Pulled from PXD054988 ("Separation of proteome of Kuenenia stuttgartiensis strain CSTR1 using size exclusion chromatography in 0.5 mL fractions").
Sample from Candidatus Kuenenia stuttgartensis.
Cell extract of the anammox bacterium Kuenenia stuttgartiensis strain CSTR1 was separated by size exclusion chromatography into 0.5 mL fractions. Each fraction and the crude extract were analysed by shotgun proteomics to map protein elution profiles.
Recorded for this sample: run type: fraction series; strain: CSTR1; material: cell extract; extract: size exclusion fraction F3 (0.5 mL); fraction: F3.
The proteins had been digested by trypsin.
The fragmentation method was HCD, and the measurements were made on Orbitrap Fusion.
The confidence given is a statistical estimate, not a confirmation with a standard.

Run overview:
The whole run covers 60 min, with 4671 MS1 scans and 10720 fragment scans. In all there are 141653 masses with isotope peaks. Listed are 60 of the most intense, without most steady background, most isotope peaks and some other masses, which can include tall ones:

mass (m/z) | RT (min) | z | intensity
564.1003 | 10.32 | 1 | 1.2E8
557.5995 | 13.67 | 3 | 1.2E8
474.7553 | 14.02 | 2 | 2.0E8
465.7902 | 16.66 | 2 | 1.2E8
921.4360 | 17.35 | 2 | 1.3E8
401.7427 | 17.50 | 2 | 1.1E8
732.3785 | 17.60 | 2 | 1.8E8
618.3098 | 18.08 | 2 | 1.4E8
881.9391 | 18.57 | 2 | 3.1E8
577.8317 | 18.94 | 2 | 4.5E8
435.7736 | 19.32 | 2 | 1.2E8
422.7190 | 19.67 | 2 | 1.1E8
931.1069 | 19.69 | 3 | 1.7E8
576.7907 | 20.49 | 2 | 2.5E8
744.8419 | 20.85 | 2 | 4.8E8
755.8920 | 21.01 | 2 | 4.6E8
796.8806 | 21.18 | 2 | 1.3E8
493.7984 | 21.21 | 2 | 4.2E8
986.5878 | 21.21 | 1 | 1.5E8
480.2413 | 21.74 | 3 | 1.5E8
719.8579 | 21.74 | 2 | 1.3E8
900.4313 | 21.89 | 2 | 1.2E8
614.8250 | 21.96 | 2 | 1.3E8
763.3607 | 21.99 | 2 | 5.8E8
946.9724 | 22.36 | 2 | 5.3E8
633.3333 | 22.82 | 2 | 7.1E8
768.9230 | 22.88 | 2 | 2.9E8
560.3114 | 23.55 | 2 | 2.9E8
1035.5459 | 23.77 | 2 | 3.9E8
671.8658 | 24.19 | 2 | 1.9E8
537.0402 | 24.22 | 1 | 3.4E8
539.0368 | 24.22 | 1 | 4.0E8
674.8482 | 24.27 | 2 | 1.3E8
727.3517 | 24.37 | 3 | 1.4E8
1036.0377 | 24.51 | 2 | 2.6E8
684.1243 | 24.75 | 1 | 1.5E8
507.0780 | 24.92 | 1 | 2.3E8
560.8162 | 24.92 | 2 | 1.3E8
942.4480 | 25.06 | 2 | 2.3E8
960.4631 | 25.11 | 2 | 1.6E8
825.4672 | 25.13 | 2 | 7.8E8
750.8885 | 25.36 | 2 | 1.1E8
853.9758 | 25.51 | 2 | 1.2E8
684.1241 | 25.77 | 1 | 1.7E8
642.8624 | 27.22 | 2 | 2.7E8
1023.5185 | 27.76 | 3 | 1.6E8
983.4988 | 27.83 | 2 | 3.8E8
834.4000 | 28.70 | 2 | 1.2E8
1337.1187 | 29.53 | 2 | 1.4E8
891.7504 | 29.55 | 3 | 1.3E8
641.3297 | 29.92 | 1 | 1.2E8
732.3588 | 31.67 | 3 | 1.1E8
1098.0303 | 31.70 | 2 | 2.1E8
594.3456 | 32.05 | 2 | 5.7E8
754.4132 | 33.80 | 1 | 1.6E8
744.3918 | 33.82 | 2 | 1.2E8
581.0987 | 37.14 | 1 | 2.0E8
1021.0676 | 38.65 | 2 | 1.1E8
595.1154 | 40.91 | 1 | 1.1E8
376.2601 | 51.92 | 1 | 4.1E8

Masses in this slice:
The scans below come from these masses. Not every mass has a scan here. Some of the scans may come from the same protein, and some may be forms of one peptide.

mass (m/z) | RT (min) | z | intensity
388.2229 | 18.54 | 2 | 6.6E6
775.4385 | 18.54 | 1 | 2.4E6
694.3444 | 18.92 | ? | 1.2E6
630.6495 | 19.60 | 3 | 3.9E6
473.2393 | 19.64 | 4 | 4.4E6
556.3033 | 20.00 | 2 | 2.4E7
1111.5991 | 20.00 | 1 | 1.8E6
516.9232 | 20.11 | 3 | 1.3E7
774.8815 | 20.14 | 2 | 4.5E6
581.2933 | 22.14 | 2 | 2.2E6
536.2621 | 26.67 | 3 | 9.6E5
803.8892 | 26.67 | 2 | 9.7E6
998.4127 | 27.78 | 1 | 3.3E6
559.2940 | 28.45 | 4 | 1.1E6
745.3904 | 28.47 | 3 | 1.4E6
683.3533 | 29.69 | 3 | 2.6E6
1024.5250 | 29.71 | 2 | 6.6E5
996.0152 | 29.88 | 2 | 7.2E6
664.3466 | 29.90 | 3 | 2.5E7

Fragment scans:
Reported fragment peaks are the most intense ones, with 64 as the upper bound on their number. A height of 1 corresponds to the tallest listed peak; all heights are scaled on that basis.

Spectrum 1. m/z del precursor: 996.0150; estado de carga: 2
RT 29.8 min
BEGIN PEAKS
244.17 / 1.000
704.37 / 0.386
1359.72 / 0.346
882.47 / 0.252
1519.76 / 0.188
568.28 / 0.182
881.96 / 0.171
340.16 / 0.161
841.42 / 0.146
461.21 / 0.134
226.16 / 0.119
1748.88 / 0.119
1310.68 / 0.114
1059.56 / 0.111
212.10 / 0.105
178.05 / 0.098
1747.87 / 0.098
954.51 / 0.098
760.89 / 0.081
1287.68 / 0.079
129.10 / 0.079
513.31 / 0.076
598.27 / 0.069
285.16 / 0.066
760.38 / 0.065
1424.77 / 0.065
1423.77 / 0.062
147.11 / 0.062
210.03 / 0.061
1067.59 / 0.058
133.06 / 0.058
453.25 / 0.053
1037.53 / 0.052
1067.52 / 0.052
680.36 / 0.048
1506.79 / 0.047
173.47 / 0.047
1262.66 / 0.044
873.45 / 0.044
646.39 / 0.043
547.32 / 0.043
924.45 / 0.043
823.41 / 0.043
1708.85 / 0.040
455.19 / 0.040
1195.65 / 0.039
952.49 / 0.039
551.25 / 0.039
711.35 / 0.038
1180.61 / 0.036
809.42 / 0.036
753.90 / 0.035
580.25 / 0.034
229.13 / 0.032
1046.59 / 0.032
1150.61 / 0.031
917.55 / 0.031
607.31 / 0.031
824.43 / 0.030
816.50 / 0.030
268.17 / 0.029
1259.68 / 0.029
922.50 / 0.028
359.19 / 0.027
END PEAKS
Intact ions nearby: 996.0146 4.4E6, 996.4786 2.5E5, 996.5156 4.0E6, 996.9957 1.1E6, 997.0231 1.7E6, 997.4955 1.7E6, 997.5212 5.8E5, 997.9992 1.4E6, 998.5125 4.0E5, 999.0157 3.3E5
Candidate: IDPNQLDQLLHPTFDPK [secure]
Matched peaks:
129.10,y1-18
147.11,y1
212.10,internal-PN
226.16,y2-18
244.17,y2
340.16,internal-PNQ
359.19,y3
453.25,internal-PNQL
455.19,internal-DPNQ
461.21,internal-PTFD
551.25,b5-17
568.28,b5
607.31,y5
704.37,y6
823.41,y7-18
824.43,y14-18(2+)
841.42,y7
873.45,y15-17(2+)
881.96,y15(2+)
882.47,y15(2+) M+1
924.45,b8
954.51,y8
1037.53,b9
1067.59,y9
1150.61,b10
1195.65,y10
1259.68,a11
1287.68,b11
1310.68,y11
1423.77,y12
1424.77,y12 M+1
1747.87,b15
1748.88,b15 M+1

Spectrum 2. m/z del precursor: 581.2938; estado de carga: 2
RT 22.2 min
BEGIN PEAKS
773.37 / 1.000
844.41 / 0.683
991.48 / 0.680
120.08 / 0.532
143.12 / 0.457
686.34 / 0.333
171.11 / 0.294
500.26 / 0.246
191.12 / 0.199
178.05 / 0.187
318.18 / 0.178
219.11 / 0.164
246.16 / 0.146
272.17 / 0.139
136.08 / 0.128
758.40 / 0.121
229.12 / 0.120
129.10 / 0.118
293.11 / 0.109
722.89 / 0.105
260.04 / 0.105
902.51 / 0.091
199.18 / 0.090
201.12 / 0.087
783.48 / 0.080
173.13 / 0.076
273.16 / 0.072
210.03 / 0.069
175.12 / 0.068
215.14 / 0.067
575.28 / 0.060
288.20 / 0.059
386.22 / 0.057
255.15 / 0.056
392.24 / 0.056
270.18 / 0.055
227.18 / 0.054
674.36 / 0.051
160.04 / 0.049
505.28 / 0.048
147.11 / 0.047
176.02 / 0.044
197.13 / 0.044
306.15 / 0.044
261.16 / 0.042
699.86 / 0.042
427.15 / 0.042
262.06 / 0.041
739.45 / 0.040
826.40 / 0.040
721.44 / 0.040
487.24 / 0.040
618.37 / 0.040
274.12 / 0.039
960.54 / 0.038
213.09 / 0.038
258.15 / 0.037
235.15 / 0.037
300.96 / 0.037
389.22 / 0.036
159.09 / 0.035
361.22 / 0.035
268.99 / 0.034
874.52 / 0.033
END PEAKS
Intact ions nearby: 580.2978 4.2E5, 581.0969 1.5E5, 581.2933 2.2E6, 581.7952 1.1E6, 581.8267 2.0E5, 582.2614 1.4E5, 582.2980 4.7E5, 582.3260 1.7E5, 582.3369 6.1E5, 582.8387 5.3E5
Candidate: AVFASWNNPR [secure]
Matched peaks:
120.08,imm F
143.12,a2
159.09,imm W
171.11,b2
175.12,y1
191.12,internal-FA-28
219.11,internal-FA
255.15,y2-17
272.17,y2
274.12,internal-SW
306.15,internal-FAS
318.18,b3
361.22,a4
386.22,y3
389.22,b4
487.24,y8-18(2+)
500.26,y4
686.34,y5
773.37,y6
826.40,y7-18
844.41,y7
991.48,y8

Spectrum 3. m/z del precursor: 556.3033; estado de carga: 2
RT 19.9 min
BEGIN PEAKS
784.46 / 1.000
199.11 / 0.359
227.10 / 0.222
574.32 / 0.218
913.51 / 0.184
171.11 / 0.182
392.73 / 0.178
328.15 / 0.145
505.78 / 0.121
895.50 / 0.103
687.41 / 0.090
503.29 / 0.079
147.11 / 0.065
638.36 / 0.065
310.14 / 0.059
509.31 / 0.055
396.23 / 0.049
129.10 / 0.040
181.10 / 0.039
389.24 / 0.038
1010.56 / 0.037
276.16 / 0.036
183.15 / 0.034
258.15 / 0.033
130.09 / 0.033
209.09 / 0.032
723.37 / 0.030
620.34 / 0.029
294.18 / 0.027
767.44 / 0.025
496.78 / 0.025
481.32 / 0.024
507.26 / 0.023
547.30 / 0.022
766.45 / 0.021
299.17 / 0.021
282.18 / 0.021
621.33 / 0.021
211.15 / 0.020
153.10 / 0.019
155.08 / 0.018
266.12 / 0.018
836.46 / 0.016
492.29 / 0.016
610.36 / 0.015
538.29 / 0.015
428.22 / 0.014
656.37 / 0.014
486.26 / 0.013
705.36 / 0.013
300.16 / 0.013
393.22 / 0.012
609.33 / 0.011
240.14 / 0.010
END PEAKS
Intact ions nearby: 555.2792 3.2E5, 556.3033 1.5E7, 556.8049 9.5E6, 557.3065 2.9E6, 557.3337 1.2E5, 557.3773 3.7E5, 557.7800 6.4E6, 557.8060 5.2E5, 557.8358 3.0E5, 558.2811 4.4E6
Candidate: TPEPIANLEK [secure]
Matched peaks:
129.10,y1-18
130.09,y1-17
147.11,y1
171.11,a2
181.10,b2-18
183.15,internal-PI-28
199.11,b2
209.09,internal-PE-18
211.15,internal-PI
227.10,internal-PE
258.15,y2-18
276.16,y2
282.18,internal-PIA
299.17,internal-IAN
300.16,a3
310.14,b3-18
328.15,b3
389.24,y3
392.73,y7(2+)
396.23,internal-PIAN
428.22,internal-ANLE
486.26,y4-17
496.78,y9-18(2+)
503.29,y4
505.78,y9(2+)
509.31,internal-PIANL
538.29,b5
547.30,p-18(2+)
574.32,y5
609.33,b6
638.36,internal-PIANLE
687.41,y6
705.36,b7-18
723.37,b7
766.45,y7-18
767.44,y7-17
784.46,y7
836.46,b8
895.50,y8-18
913.51,y8
1010.56,y9

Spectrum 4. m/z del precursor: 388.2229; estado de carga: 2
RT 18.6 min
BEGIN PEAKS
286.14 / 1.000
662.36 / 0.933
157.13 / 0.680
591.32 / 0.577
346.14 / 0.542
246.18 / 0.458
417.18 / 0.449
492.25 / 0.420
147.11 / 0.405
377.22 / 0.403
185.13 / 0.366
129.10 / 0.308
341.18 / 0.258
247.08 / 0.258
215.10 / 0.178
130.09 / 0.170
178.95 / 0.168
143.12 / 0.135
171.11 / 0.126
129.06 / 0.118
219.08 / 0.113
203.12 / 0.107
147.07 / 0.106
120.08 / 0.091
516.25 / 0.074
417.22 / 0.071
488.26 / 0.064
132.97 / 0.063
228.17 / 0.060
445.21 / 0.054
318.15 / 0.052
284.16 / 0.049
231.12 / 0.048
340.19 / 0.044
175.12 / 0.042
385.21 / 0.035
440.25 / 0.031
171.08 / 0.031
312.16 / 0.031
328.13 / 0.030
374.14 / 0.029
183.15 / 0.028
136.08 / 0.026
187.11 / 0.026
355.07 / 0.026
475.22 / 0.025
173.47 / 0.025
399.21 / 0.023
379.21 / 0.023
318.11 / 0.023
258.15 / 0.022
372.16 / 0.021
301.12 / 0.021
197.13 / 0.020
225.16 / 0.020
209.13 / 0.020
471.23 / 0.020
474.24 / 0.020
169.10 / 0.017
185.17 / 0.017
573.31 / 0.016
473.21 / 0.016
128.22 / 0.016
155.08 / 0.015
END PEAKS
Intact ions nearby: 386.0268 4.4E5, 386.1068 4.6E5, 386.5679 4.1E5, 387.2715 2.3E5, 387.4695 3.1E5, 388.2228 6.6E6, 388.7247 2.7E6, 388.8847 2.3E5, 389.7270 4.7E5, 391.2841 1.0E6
Candidate: IAVDMVK [secure]
Matched peaks:
129.10,y1-18
130.09,y1-17
143.12,internal-AV-28
147.11,y1
157.13,a2
171.11,internal-AV
185.13,b2
187.11,internal-VD-28
203.12,internal-MV-28
215.10,internal-VD
219.08,internal-DM-28
228.17,y2-18
231.12,internal-MV
246.18,y2
247.08,internal-DM
286.14,internal-AVD
346.14,internal-VDM
377.22,y3
417.18,internal-AVDM
445.21,internal-VDMV
474.24,y4-18
475.22,y4-17
492.25,y4
573.31,y5-18
591.32,y5
662.36,y6

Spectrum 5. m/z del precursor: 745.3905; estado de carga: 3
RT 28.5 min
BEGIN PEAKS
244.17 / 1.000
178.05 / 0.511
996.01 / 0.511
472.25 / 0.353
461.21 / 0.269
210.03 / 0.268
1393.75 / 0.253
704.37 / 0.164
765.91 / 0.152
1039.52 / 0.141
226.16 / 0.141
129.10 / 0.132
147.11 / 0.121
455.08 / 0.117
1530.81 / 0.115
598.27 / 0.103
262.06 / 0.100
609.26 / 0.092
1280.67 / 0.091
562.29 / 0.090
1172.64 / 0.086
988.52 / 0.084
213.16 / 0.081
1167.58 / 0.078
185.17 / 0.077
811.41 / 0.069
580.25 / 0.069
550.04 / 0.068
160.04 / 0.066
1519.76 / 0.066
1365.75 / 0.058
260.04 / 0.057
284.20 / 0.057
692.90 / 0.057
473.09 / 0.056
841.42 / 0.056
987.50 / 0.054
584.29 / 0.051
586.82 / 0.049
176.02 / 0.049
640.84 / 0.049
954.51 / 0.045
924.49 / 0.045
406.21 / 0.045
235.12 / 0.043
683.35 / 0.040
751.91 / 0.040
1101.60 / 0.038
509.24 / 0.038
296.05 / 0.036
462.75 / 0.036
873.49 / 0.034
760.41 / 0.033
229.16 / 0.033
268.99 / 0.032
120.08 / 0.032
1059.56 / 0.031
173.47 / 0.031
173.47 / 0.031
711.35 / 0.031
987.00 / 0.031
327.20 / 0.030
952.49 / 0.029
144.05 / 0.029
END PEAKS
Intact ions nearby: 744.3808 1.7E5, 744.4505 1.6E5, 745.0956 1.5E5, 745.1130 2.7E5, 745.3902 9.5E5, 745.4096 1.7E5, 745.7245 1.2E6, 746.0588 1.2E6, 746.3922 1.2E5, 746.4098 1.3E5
Compared with scan 1, the neutral mass is about 243.13 Da heavier. Recurring here: scan 1's y1, y2, y6, y7 and y8. Moved by the same mass: that scan's b5 to 811.41 (b7 here), b8 to 1167.58 (b10 here), b9 to 1280.67 (b11 here), b10 to 1393.75 (b12 here), b11 to 1530.81 (b13 here).
Candidate: SRIDPNQLDQLLHPTFDPK [secure]
Matched peaks:
120.08,imm F
129.10,y1-18
147.11,y1
226.16,y2-18
235.12,internal-HP
244.17,y2
406.21,b7(2+)
461.21,internal-PTFD
462.75,b8(2+)
472.25,b4
584.29,b10(2+)
640.84,b11(2+)
683.35,b6
704.37,y6
765.91,b13(2+)
811.41,b7
841.42,y7
924.49,b8
954.51,y8
987.00,b17-18(2+)
987.50,b17-17(2+)
996.01,b17(2+)
1039.52,b9
1167.58,b10
1280.67,b11
1365.75,a12
1393.75,b12
1530.81,b13

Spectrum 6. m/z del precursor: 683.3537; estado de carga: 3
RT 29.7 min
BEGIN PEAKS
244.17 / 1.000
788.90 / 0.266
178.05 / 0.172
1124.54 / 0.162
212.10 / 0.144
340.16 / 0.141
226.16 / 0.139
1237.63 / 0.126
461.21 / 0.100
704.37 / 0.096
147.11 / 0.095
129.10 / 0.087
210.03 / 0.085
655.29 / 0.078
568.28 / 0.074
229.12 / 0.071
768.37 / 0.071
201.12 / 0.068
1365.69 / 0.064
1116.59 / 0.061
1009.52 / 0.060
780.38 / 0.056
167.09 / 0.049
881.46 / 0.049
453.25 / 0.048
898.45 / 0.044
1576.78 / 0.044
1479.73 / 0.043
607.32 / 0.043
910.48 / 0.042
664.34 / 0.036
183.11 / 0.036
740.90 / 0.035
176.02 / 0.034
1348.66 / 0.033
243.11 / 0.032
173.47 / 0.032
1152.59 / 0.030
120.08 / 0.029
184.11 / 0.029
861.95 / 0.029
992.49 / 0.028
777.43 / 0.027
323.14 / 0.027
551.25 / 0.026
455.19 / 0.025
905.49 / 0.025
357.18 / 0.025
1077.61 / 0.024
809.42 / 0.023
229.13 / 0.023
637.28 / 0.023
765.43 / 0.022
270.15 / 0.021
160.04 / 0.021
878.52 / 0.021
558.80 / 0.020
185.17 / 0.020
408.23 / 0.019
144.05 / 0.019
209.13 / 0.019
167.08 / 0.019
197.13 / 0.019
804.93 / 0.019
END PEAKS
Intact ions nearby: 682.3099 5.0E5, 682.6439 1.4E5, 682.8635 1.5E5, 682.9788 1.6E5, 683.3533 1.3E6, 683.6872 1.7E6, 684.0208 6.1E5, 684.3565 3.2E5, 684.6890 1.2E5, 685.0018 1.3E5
Against scan 1, this peptide measures about 57.02 Da heavier. The peaks in common include scan 1's b5, y1, y2 and y6. Moved by the same mass, divided by the ion's charge: scan 1's y7 to 898.45, y15(2+) to 910.48.
Candidate: IDPNQLDQLLH(cam)PTFDPK [probable]
Matched peaks:
120.08,imm F
129.10,y1-18
147.11,y1
201.12,a2
226.16,y2-18
229.12,b2
244.17,y2
340.16,internal-PNQ
357.18,internal-QLD
453.25,internal-PNQL
455.19,internal-DPNQ
461.21,internal-PTFD
551.25,b5-17
568.28,b5
607.32,y15(3+)
664.34,b11-17(2+)
704.37,y6
740.90,y12(2+)
804.93,y13(2+)
861.95,y14(2+)
898.45,y7
910.48,y15(2+)

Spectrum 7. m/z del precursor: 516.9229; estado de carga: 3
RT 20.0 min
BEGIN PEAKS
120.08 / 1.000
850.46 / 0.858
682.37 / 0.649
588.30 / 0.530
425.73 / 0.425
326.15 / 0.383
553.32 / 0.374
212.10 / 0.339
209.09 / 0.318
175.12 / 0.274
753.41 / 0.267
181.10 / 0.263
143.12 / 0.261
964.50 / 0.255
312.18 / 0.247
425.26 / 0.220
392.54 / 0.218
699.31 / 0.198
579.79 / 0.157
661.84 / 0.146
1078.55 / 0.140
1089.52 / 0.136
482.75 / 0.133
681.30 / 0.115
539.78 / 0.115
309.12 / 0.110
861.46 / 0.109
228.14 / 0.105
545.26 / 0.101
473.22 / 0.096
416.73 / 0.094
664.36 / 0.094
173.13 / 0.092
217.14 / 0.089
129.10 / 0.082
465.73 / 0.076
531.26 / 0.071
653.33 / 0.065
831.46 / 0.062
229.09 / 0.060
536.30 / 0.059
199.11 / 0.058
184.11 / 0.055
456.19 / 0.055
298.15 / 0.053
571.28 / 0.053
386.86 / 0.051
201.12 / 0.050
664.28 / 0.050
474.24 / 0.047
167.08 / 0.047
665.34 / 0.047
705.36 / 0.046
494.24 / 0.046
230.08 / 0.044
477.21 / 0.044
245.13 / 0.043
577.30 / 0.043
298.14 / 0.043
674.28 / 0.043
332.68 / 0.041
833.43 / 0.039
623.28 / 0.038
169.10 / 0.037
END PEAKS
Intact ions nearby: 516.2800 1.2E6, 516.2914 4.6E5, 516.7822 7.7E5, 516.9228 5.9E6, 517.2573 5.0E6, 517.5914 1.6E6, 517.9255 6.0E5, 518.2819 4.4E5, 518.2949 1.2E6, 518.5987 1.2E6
Candidate: EPFPNNPAEQLHR [secure]
Matched peaks:
120.08,imm F
169.10,internal-PA
175.12,y1
184.11,internal-PN-28
199.11,a2
209.09,b2-18
212.10,internal-PN
217.14,internal-PF-28
229.09,internal-NN
245.13,internal-PF
298.14,internal-PAE
312.18,y2
326.15,internal-PNN
332.68,y5-18(2+)
392.54,y10(3+)
416.73,y7-18(2+)
425.26,y3
425.73,y7(2+)
473.22,internal-FPNN
474.24,y8-17(2+)
482.75,y8(2+)
494.24,internal-PNNPA
531.26,y9-17(2+)
536.30,y4-17
539.78,y9(2+)
553.32,y4
579.79,y10-17(2+)
588.30,y10(2+)
623.28,internal-PNNPAE
653.33,y11-17(2+)
661.84,y11(2+)
664.36,y5-18
665.34,y5-17
681.30,b6-18
682.37,y5
699.31,b6
753.41,y6
833.43,y7-17
850.46,y7
964.50,y8
1078.55,y9

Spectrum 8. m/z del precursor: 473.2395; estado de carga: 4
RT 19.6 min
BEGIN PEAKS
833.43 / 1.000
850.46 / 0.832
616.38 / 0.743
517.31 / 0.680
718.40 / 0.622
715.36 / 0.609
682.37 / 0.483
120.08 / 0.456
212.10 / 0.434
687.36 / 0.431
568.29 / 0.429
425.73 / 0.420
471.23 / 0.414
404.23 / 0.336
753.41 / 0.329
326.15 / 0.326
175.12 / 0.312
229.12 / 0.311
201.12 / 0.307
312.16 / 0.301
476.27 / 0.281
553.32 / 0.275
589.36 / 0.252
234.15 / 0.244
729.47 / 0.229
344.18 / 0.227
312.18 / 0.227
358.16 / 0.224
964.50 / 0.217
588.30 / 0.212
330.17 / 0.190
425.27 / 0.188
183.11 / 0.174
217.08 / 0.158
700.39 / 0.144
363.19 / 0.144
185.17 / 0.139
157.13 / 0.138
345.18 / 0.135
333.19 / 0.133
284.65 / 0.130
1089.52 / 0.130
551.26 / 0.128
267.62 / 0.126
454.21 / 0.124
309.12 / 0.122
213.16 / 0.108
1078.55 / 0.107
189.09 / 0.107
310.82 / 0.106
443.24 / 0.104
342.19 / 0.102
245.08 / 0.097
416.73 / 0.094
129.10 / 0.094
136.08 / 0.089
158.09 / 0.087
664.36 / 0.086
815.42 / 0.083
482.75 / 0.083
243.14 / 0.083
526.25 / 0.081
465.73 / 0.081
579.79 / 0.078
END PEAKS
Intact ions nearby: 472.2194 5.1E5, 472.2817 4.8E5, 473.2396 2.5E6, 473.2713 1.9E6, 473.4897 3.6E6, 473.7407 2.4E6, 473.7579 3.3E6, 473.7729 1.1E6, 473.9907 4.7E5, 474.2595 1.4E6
Compared with scan 7, the neutral mass is about 341.18 Da heavier. The peaks in common include that scan's y5, y6, y7, y7(2+), y8, y8(2+), y9 and y10(2+).
Candidate: NAREPFPNNPAEQLHR [secure]
Matched peaks:
120.08,imm F
158.09,a2
175.12,y1
212.10,internal-PN
284.65,b5(2+)
312.18,y2
326.15,internal-PNN
342.19,b3
416.73,y7-18(2+)
425.27,y3
425.73,y7(2+)
443.24,a4
454.21,b4-17
471.23,b4
482.75,y8(2+)
551.26,b5-17
553.32,y4
568.29,b5
579.79,y10-17(2+)
588.30,y10(2+)
664.36,y5-18
682.37,y5
687.36,a6
715.36,b6
753.41,y6
833.43,y7-17
850.46,y7
964.50,y8
1078.55,y9
Probable co-eluting peptide: LDELLESK, 2+, precursor 473.76. Ions: b2 229.12, y2 234.15, b3 358.16, y3 363.19, y4 476.27, y5 589.36, y6 718.40

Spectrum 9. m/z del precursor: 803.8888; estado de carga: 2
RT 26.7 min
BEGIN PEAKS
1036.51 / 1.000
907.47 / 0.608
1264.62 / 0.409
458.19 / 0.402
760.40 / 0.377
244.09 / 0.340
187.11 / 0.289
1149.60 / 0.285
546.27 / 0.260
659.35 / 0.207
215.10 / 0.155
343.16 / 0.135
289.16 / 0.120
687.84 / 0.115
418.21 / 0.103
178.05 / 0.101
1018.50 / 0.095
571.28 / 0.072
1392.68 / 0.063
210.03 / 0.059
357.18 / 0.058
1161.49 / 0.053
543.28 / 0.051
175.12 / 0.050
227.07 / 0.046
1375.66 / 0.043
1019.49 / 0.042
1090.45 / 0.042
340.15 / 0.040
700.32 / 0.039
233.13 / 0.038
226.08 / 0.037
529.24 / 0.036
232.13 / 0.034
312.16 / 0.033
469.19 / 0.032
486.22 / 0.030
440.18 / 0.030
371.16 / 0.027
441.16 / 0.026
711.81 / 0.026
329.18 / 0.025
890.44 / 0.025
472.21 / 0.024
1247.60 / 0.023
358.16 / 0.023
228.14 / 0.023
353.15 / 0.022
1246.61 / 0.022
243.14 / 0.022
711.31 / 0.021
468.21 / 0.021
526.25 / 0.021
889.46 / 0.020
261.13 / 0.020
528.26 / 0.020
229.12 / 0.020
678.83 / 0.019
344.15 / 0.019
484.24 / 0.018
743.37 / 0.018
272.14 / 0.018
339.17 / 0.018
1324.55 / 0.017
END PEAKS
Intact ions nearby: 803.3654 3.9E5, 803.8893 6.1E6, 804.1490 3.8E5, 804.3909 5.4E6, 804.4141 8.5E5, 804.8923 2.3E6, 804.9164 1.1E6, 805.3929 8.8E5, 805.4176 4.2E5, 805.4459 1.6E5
Candidate: DVQDIEFTIQENR [secure]
Matched peaks:
175.12,y1
187.11,a2
215.10,b2
228.14,internal-VQ
229.12,internal-DI
243.14,internal-IE
244.09,internal-QD
272.14,y2-17
289.16,y2
340.15,internal-DIE-18
343.16,b3
357.18,internal-QDI
358.16,internal-DIE
418.21,y3
440.18,b4-18
441.16,b4-17
458.19,b4
486.22,internal-QDIE
528.26,y4-18
529.24,y4-17
543.28,a5
546.27,y4
571.28,b5
659.35,y5
687.84,y11-18(2+)
700.32,b6
743.37,y6-17
760.40,y6
889.46,y7-18
890.44,y7-17
907.47,y7
1018.50,y8-18
1019.49,y8-17
1036.51,y8
1149.60,y9
1246.61,y10-18
1247.60,y10-17
1264.62,y10
1375.66,y11-17
1392.68,y11

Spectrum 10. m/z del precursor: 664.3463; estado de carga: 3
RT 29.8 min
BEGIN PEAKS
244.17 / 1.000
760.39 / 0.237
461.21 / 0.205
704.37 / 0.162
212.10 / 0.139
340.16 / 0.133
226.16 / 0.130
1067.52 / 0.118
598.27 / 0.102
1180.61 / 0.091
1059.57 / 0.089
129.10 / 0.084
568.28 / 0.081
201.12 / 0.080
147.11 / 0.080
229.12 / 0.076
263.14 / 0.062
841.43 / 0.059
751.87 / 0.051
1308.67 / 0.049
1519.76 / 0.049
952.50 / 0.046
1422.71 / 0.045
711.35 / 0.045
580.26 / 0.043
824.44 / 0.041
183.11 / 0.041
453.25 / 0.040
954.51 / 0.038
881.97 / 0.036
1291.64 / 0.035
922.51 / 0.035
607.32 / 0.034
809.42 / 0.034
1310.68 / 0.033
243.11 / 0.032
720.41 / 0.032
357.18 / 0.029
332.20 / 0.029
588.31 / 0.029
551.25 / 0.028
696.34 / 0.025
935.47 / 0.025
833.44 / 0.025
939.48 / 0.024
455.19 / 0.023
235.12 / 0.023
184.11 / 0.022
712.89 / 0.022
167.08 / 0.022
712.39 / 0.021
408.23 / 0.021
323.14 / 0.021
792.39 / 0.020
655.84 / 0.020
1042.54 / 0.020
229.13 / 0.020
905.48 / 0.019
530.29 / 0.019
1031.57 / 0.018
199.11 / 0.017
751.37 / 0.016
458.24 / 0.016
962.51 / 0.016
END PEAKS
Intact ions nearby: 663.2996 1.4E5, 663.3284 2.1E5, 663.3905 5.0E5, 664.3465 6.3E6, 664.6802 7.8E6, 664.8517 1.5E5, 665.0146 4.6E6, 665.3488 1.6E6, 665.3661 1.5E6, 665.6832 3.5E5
The same neutral mass as scan 1, at another charge and at about the same time. Recurring here: that scan's b5, y1, y2, y6, y7, y8, y11 and y15(2+).
Candidate: IDPNQLDQLLHPTFDPK [secure]
Matched peaks:
129.10,y1-18
147.11,y1
184.11,internal-PN-28
199.11,internal-PT
201.12,a2
212.10,internal-PN
226.16,y2-18
229.12,b2
235.12,internal-HP
243.11,internal-NQ
244.17,y2
340.16,internal-PNQ
357.18,internal-QLD
453.25,internal-PNQL
455.19,internal-DPNQ
461.21,internal-PTFD
551.25,b5-17
568.28,b5
588.31,y15(3+)
655.84,y11(2+)
696.34,internal-PNQLDQ
704.37,y6
712.39,y12(2+)
712.89,y12(2+) M+1
824.44,y14-18(2+)
833.44,y14(2+)
841.43,y7
881.97,y15(2+)
939.48,y16(2+)
954.51,y8
1310.68,y11

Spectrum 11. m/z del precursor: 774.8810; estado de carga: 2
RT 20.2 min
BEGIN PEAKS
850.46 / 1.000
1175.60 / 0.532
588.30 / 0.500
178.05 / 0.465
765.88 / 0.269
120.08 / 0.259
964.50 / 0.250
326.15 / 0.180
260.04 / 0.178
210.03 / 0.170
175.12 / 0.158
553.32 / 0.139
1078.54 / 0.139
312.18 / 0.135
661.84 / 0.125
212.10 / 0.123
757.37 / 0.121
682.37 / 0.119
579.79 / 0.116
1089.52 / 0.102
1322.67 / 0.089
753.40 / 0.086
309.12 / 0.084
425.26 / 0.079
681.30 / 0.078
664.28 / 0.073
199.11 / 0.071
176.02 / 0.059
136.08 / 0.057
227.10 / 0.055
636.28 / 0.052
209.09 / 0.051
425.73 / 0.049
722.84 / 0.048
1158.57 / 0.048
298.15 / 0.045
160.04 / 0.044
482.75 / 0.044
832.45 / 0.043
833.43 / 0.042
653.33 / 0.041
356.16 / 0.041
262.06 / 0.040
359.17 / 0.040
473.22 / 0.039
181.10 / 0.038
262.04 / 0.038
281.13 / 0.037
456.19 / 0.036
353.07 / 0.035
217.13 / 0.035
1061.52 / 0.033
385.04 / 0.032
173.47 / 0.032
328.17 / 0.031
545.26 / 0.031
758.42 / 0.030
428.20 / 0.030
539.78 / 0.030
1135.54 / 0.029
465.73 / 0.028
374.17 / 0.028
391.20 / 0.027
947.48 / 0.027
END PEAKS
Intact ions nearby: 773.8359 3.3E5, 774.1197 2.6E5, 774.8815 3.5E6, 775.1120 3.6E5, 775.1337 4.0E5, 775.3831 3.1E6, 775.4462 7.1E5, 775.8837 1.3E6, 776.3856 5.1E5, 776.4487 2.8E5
Same neutral mass as scan 7, at another charge and at about the same time. Shared peaks include scan 7's y7, y7(2+), y8, y8(2+), y9, y9(2+), y10(2+) and y11(2+).
Candidate: EPFPNNPAEQLHR [secure]
Matched peaks:
120.08,imm F
175.12,y1
199.11,a2
209.09,b2-18
212.10,internal-PN
227.10,b2
312.18,y2
326.15,internal-PNN
356.16,b3-18
359.17,internal-FPN
374.17,b3
425.26,y3
425.73,y7(2+)
473.22,internal-FPNN
482.75,y8(2+)
539.78,y9(2+)
553.32,y4
579.79,y10-17(2+)
588.30,y10(2+)
653.33,y11-17(2+)
661.84,y11(2+)
681.30,b6-18
682.37,y5
753.40,y6
765.88,p-18(2+)
832.45,y7-18
833.43,y7-17
850.46,y7
947.48,y8-17
964.50,y8
1061.52,y9-17
1078.54,y9
1158.57,y10-17
1175.60,y10
1322.67,y11

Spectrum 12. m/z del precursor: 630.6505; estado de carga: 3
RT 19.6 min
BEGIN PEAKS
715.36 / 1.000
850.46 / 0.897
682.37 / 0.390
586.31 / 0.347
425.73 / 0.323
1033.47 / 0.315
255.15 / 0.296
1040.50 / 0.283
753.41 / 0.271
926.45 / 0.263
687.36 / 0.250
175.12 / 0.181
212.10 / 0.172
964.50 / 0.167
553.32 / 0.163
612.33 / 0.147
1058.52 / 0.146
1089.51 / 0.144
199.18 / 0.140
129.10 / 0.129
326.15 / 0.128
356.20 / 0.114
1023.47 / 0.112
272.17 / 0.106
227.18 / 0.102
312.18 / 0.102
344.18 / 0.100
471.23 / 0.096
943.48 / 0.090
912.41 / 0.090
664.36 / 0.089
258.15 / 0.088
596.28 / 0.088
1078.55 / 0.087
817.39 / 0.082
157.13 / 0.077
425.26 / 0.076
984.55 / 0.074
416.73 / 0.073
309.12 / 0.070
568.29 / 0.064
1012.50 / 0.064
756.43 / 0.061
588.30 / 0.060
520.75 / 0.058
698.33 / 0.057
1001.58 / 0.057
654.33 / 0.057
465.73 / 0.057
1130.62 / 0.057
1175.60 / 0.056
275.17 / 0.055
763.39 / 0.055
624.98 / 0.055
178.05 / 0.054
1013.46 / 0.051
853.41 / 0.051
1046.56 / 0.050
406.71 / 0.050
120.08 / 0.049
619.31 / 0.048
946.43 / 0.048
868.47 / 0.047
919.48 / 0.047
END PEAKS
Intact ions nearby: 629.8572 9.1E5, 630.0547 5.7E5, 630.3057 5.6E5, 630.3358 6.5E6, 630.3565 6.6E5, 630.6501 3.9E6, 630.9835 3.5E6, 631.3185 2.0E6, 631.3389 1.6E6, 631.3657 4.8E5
The same neutral mass as scan 8, in a different charge state and at about the same time. Shared peaks include scan 8's y4, y5, y6, y7, y7(2+), y8, y9 and y10(2+).
Candidate: NAREPFPNNPAEQLHR [secure]
Matched peaks:
120.08,imm F
175.12,y1
212.10,internal-PN
312.18,y2
326.15,internal-PNN
406.71,b7(2+)
416.73,y7-18(2+)
425.26,y3
425.73,y7(2+)
471.23,b4
520.75,b9(2+)
553.32,y4
568.29,b5
588.30,y10(2+)
596.28,b11-17(2+)
624.98,p-17(3+)
664.36,y5-18
682.37,y5
687.36,a6
698.33,b6-17
715.36,b6
753.41,y6
850.46,y7
926.45,b8
964.50,y8
1012.50,a9
1023.47,b9-17
1040.50,b9
1078.55,y9
1175.60,y10

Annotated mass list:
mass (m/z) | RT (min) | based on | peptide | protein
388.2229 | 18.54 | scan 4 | IAVDMVK | ppsA
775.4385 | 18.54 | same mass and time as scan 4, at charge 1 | IAVDMVK | ppsA
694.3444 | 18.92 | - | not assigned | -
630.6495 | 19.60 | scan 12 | NAREPFPNNPAEQLHR | ppsA
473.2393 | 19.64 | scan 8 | NAREPFPNNPAEQLHR | ppsA
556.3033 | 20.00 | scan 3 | TPEPIANLEK | ppsA
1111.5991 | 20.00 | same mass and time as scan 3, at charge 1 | TPEPIANLEK | ppsA
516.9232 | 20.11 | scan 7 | EPFPNNPAEQLHR | ppsA
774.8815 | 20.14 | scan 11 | EPFPNNPAEQLHR | ppsA
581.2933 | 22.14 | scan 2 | AVFASWNNPR | ppsA
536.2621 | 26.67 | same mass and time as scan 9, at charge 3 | DVQDIEFTIQENR | ppsA
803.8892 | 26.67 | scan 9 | DVQDIEFTIQENR | ppsA
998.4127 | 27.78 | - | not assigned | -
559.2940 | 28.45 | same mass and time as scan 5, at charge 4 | SRIDPNQLDQLLHPTFDPK | ppsA
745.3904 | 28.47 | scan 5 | SRIDPNQLDQLLHPTFDPK | ppsA
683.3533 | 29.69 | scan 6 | IDPNQLDQLLH(cam)PTFDPK | ppsA
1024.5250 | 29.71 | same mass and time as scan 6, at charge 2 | IDPNQLDQLLH(cam)PTFDPK | ppsA
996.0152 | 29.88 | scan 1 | IDPNQLDQLLHPTFDPK | ppsA
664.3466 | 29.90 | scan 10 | IDPNQLDQLLHPTFDPK | ppsA

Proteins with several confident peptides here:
- Scans 1, 2, 3, 4, 5, 6, 7, 8, 9, 10, 11 and 12: 8 peptides of Pyruvate, phosphate dikinase (ppsA, Q1Q177, Kuenenia stuttgartiensis). These scans cover residues 195-210, 214-223, 291-300, 322-334, 353-359 and 370-388 of its 922 residues.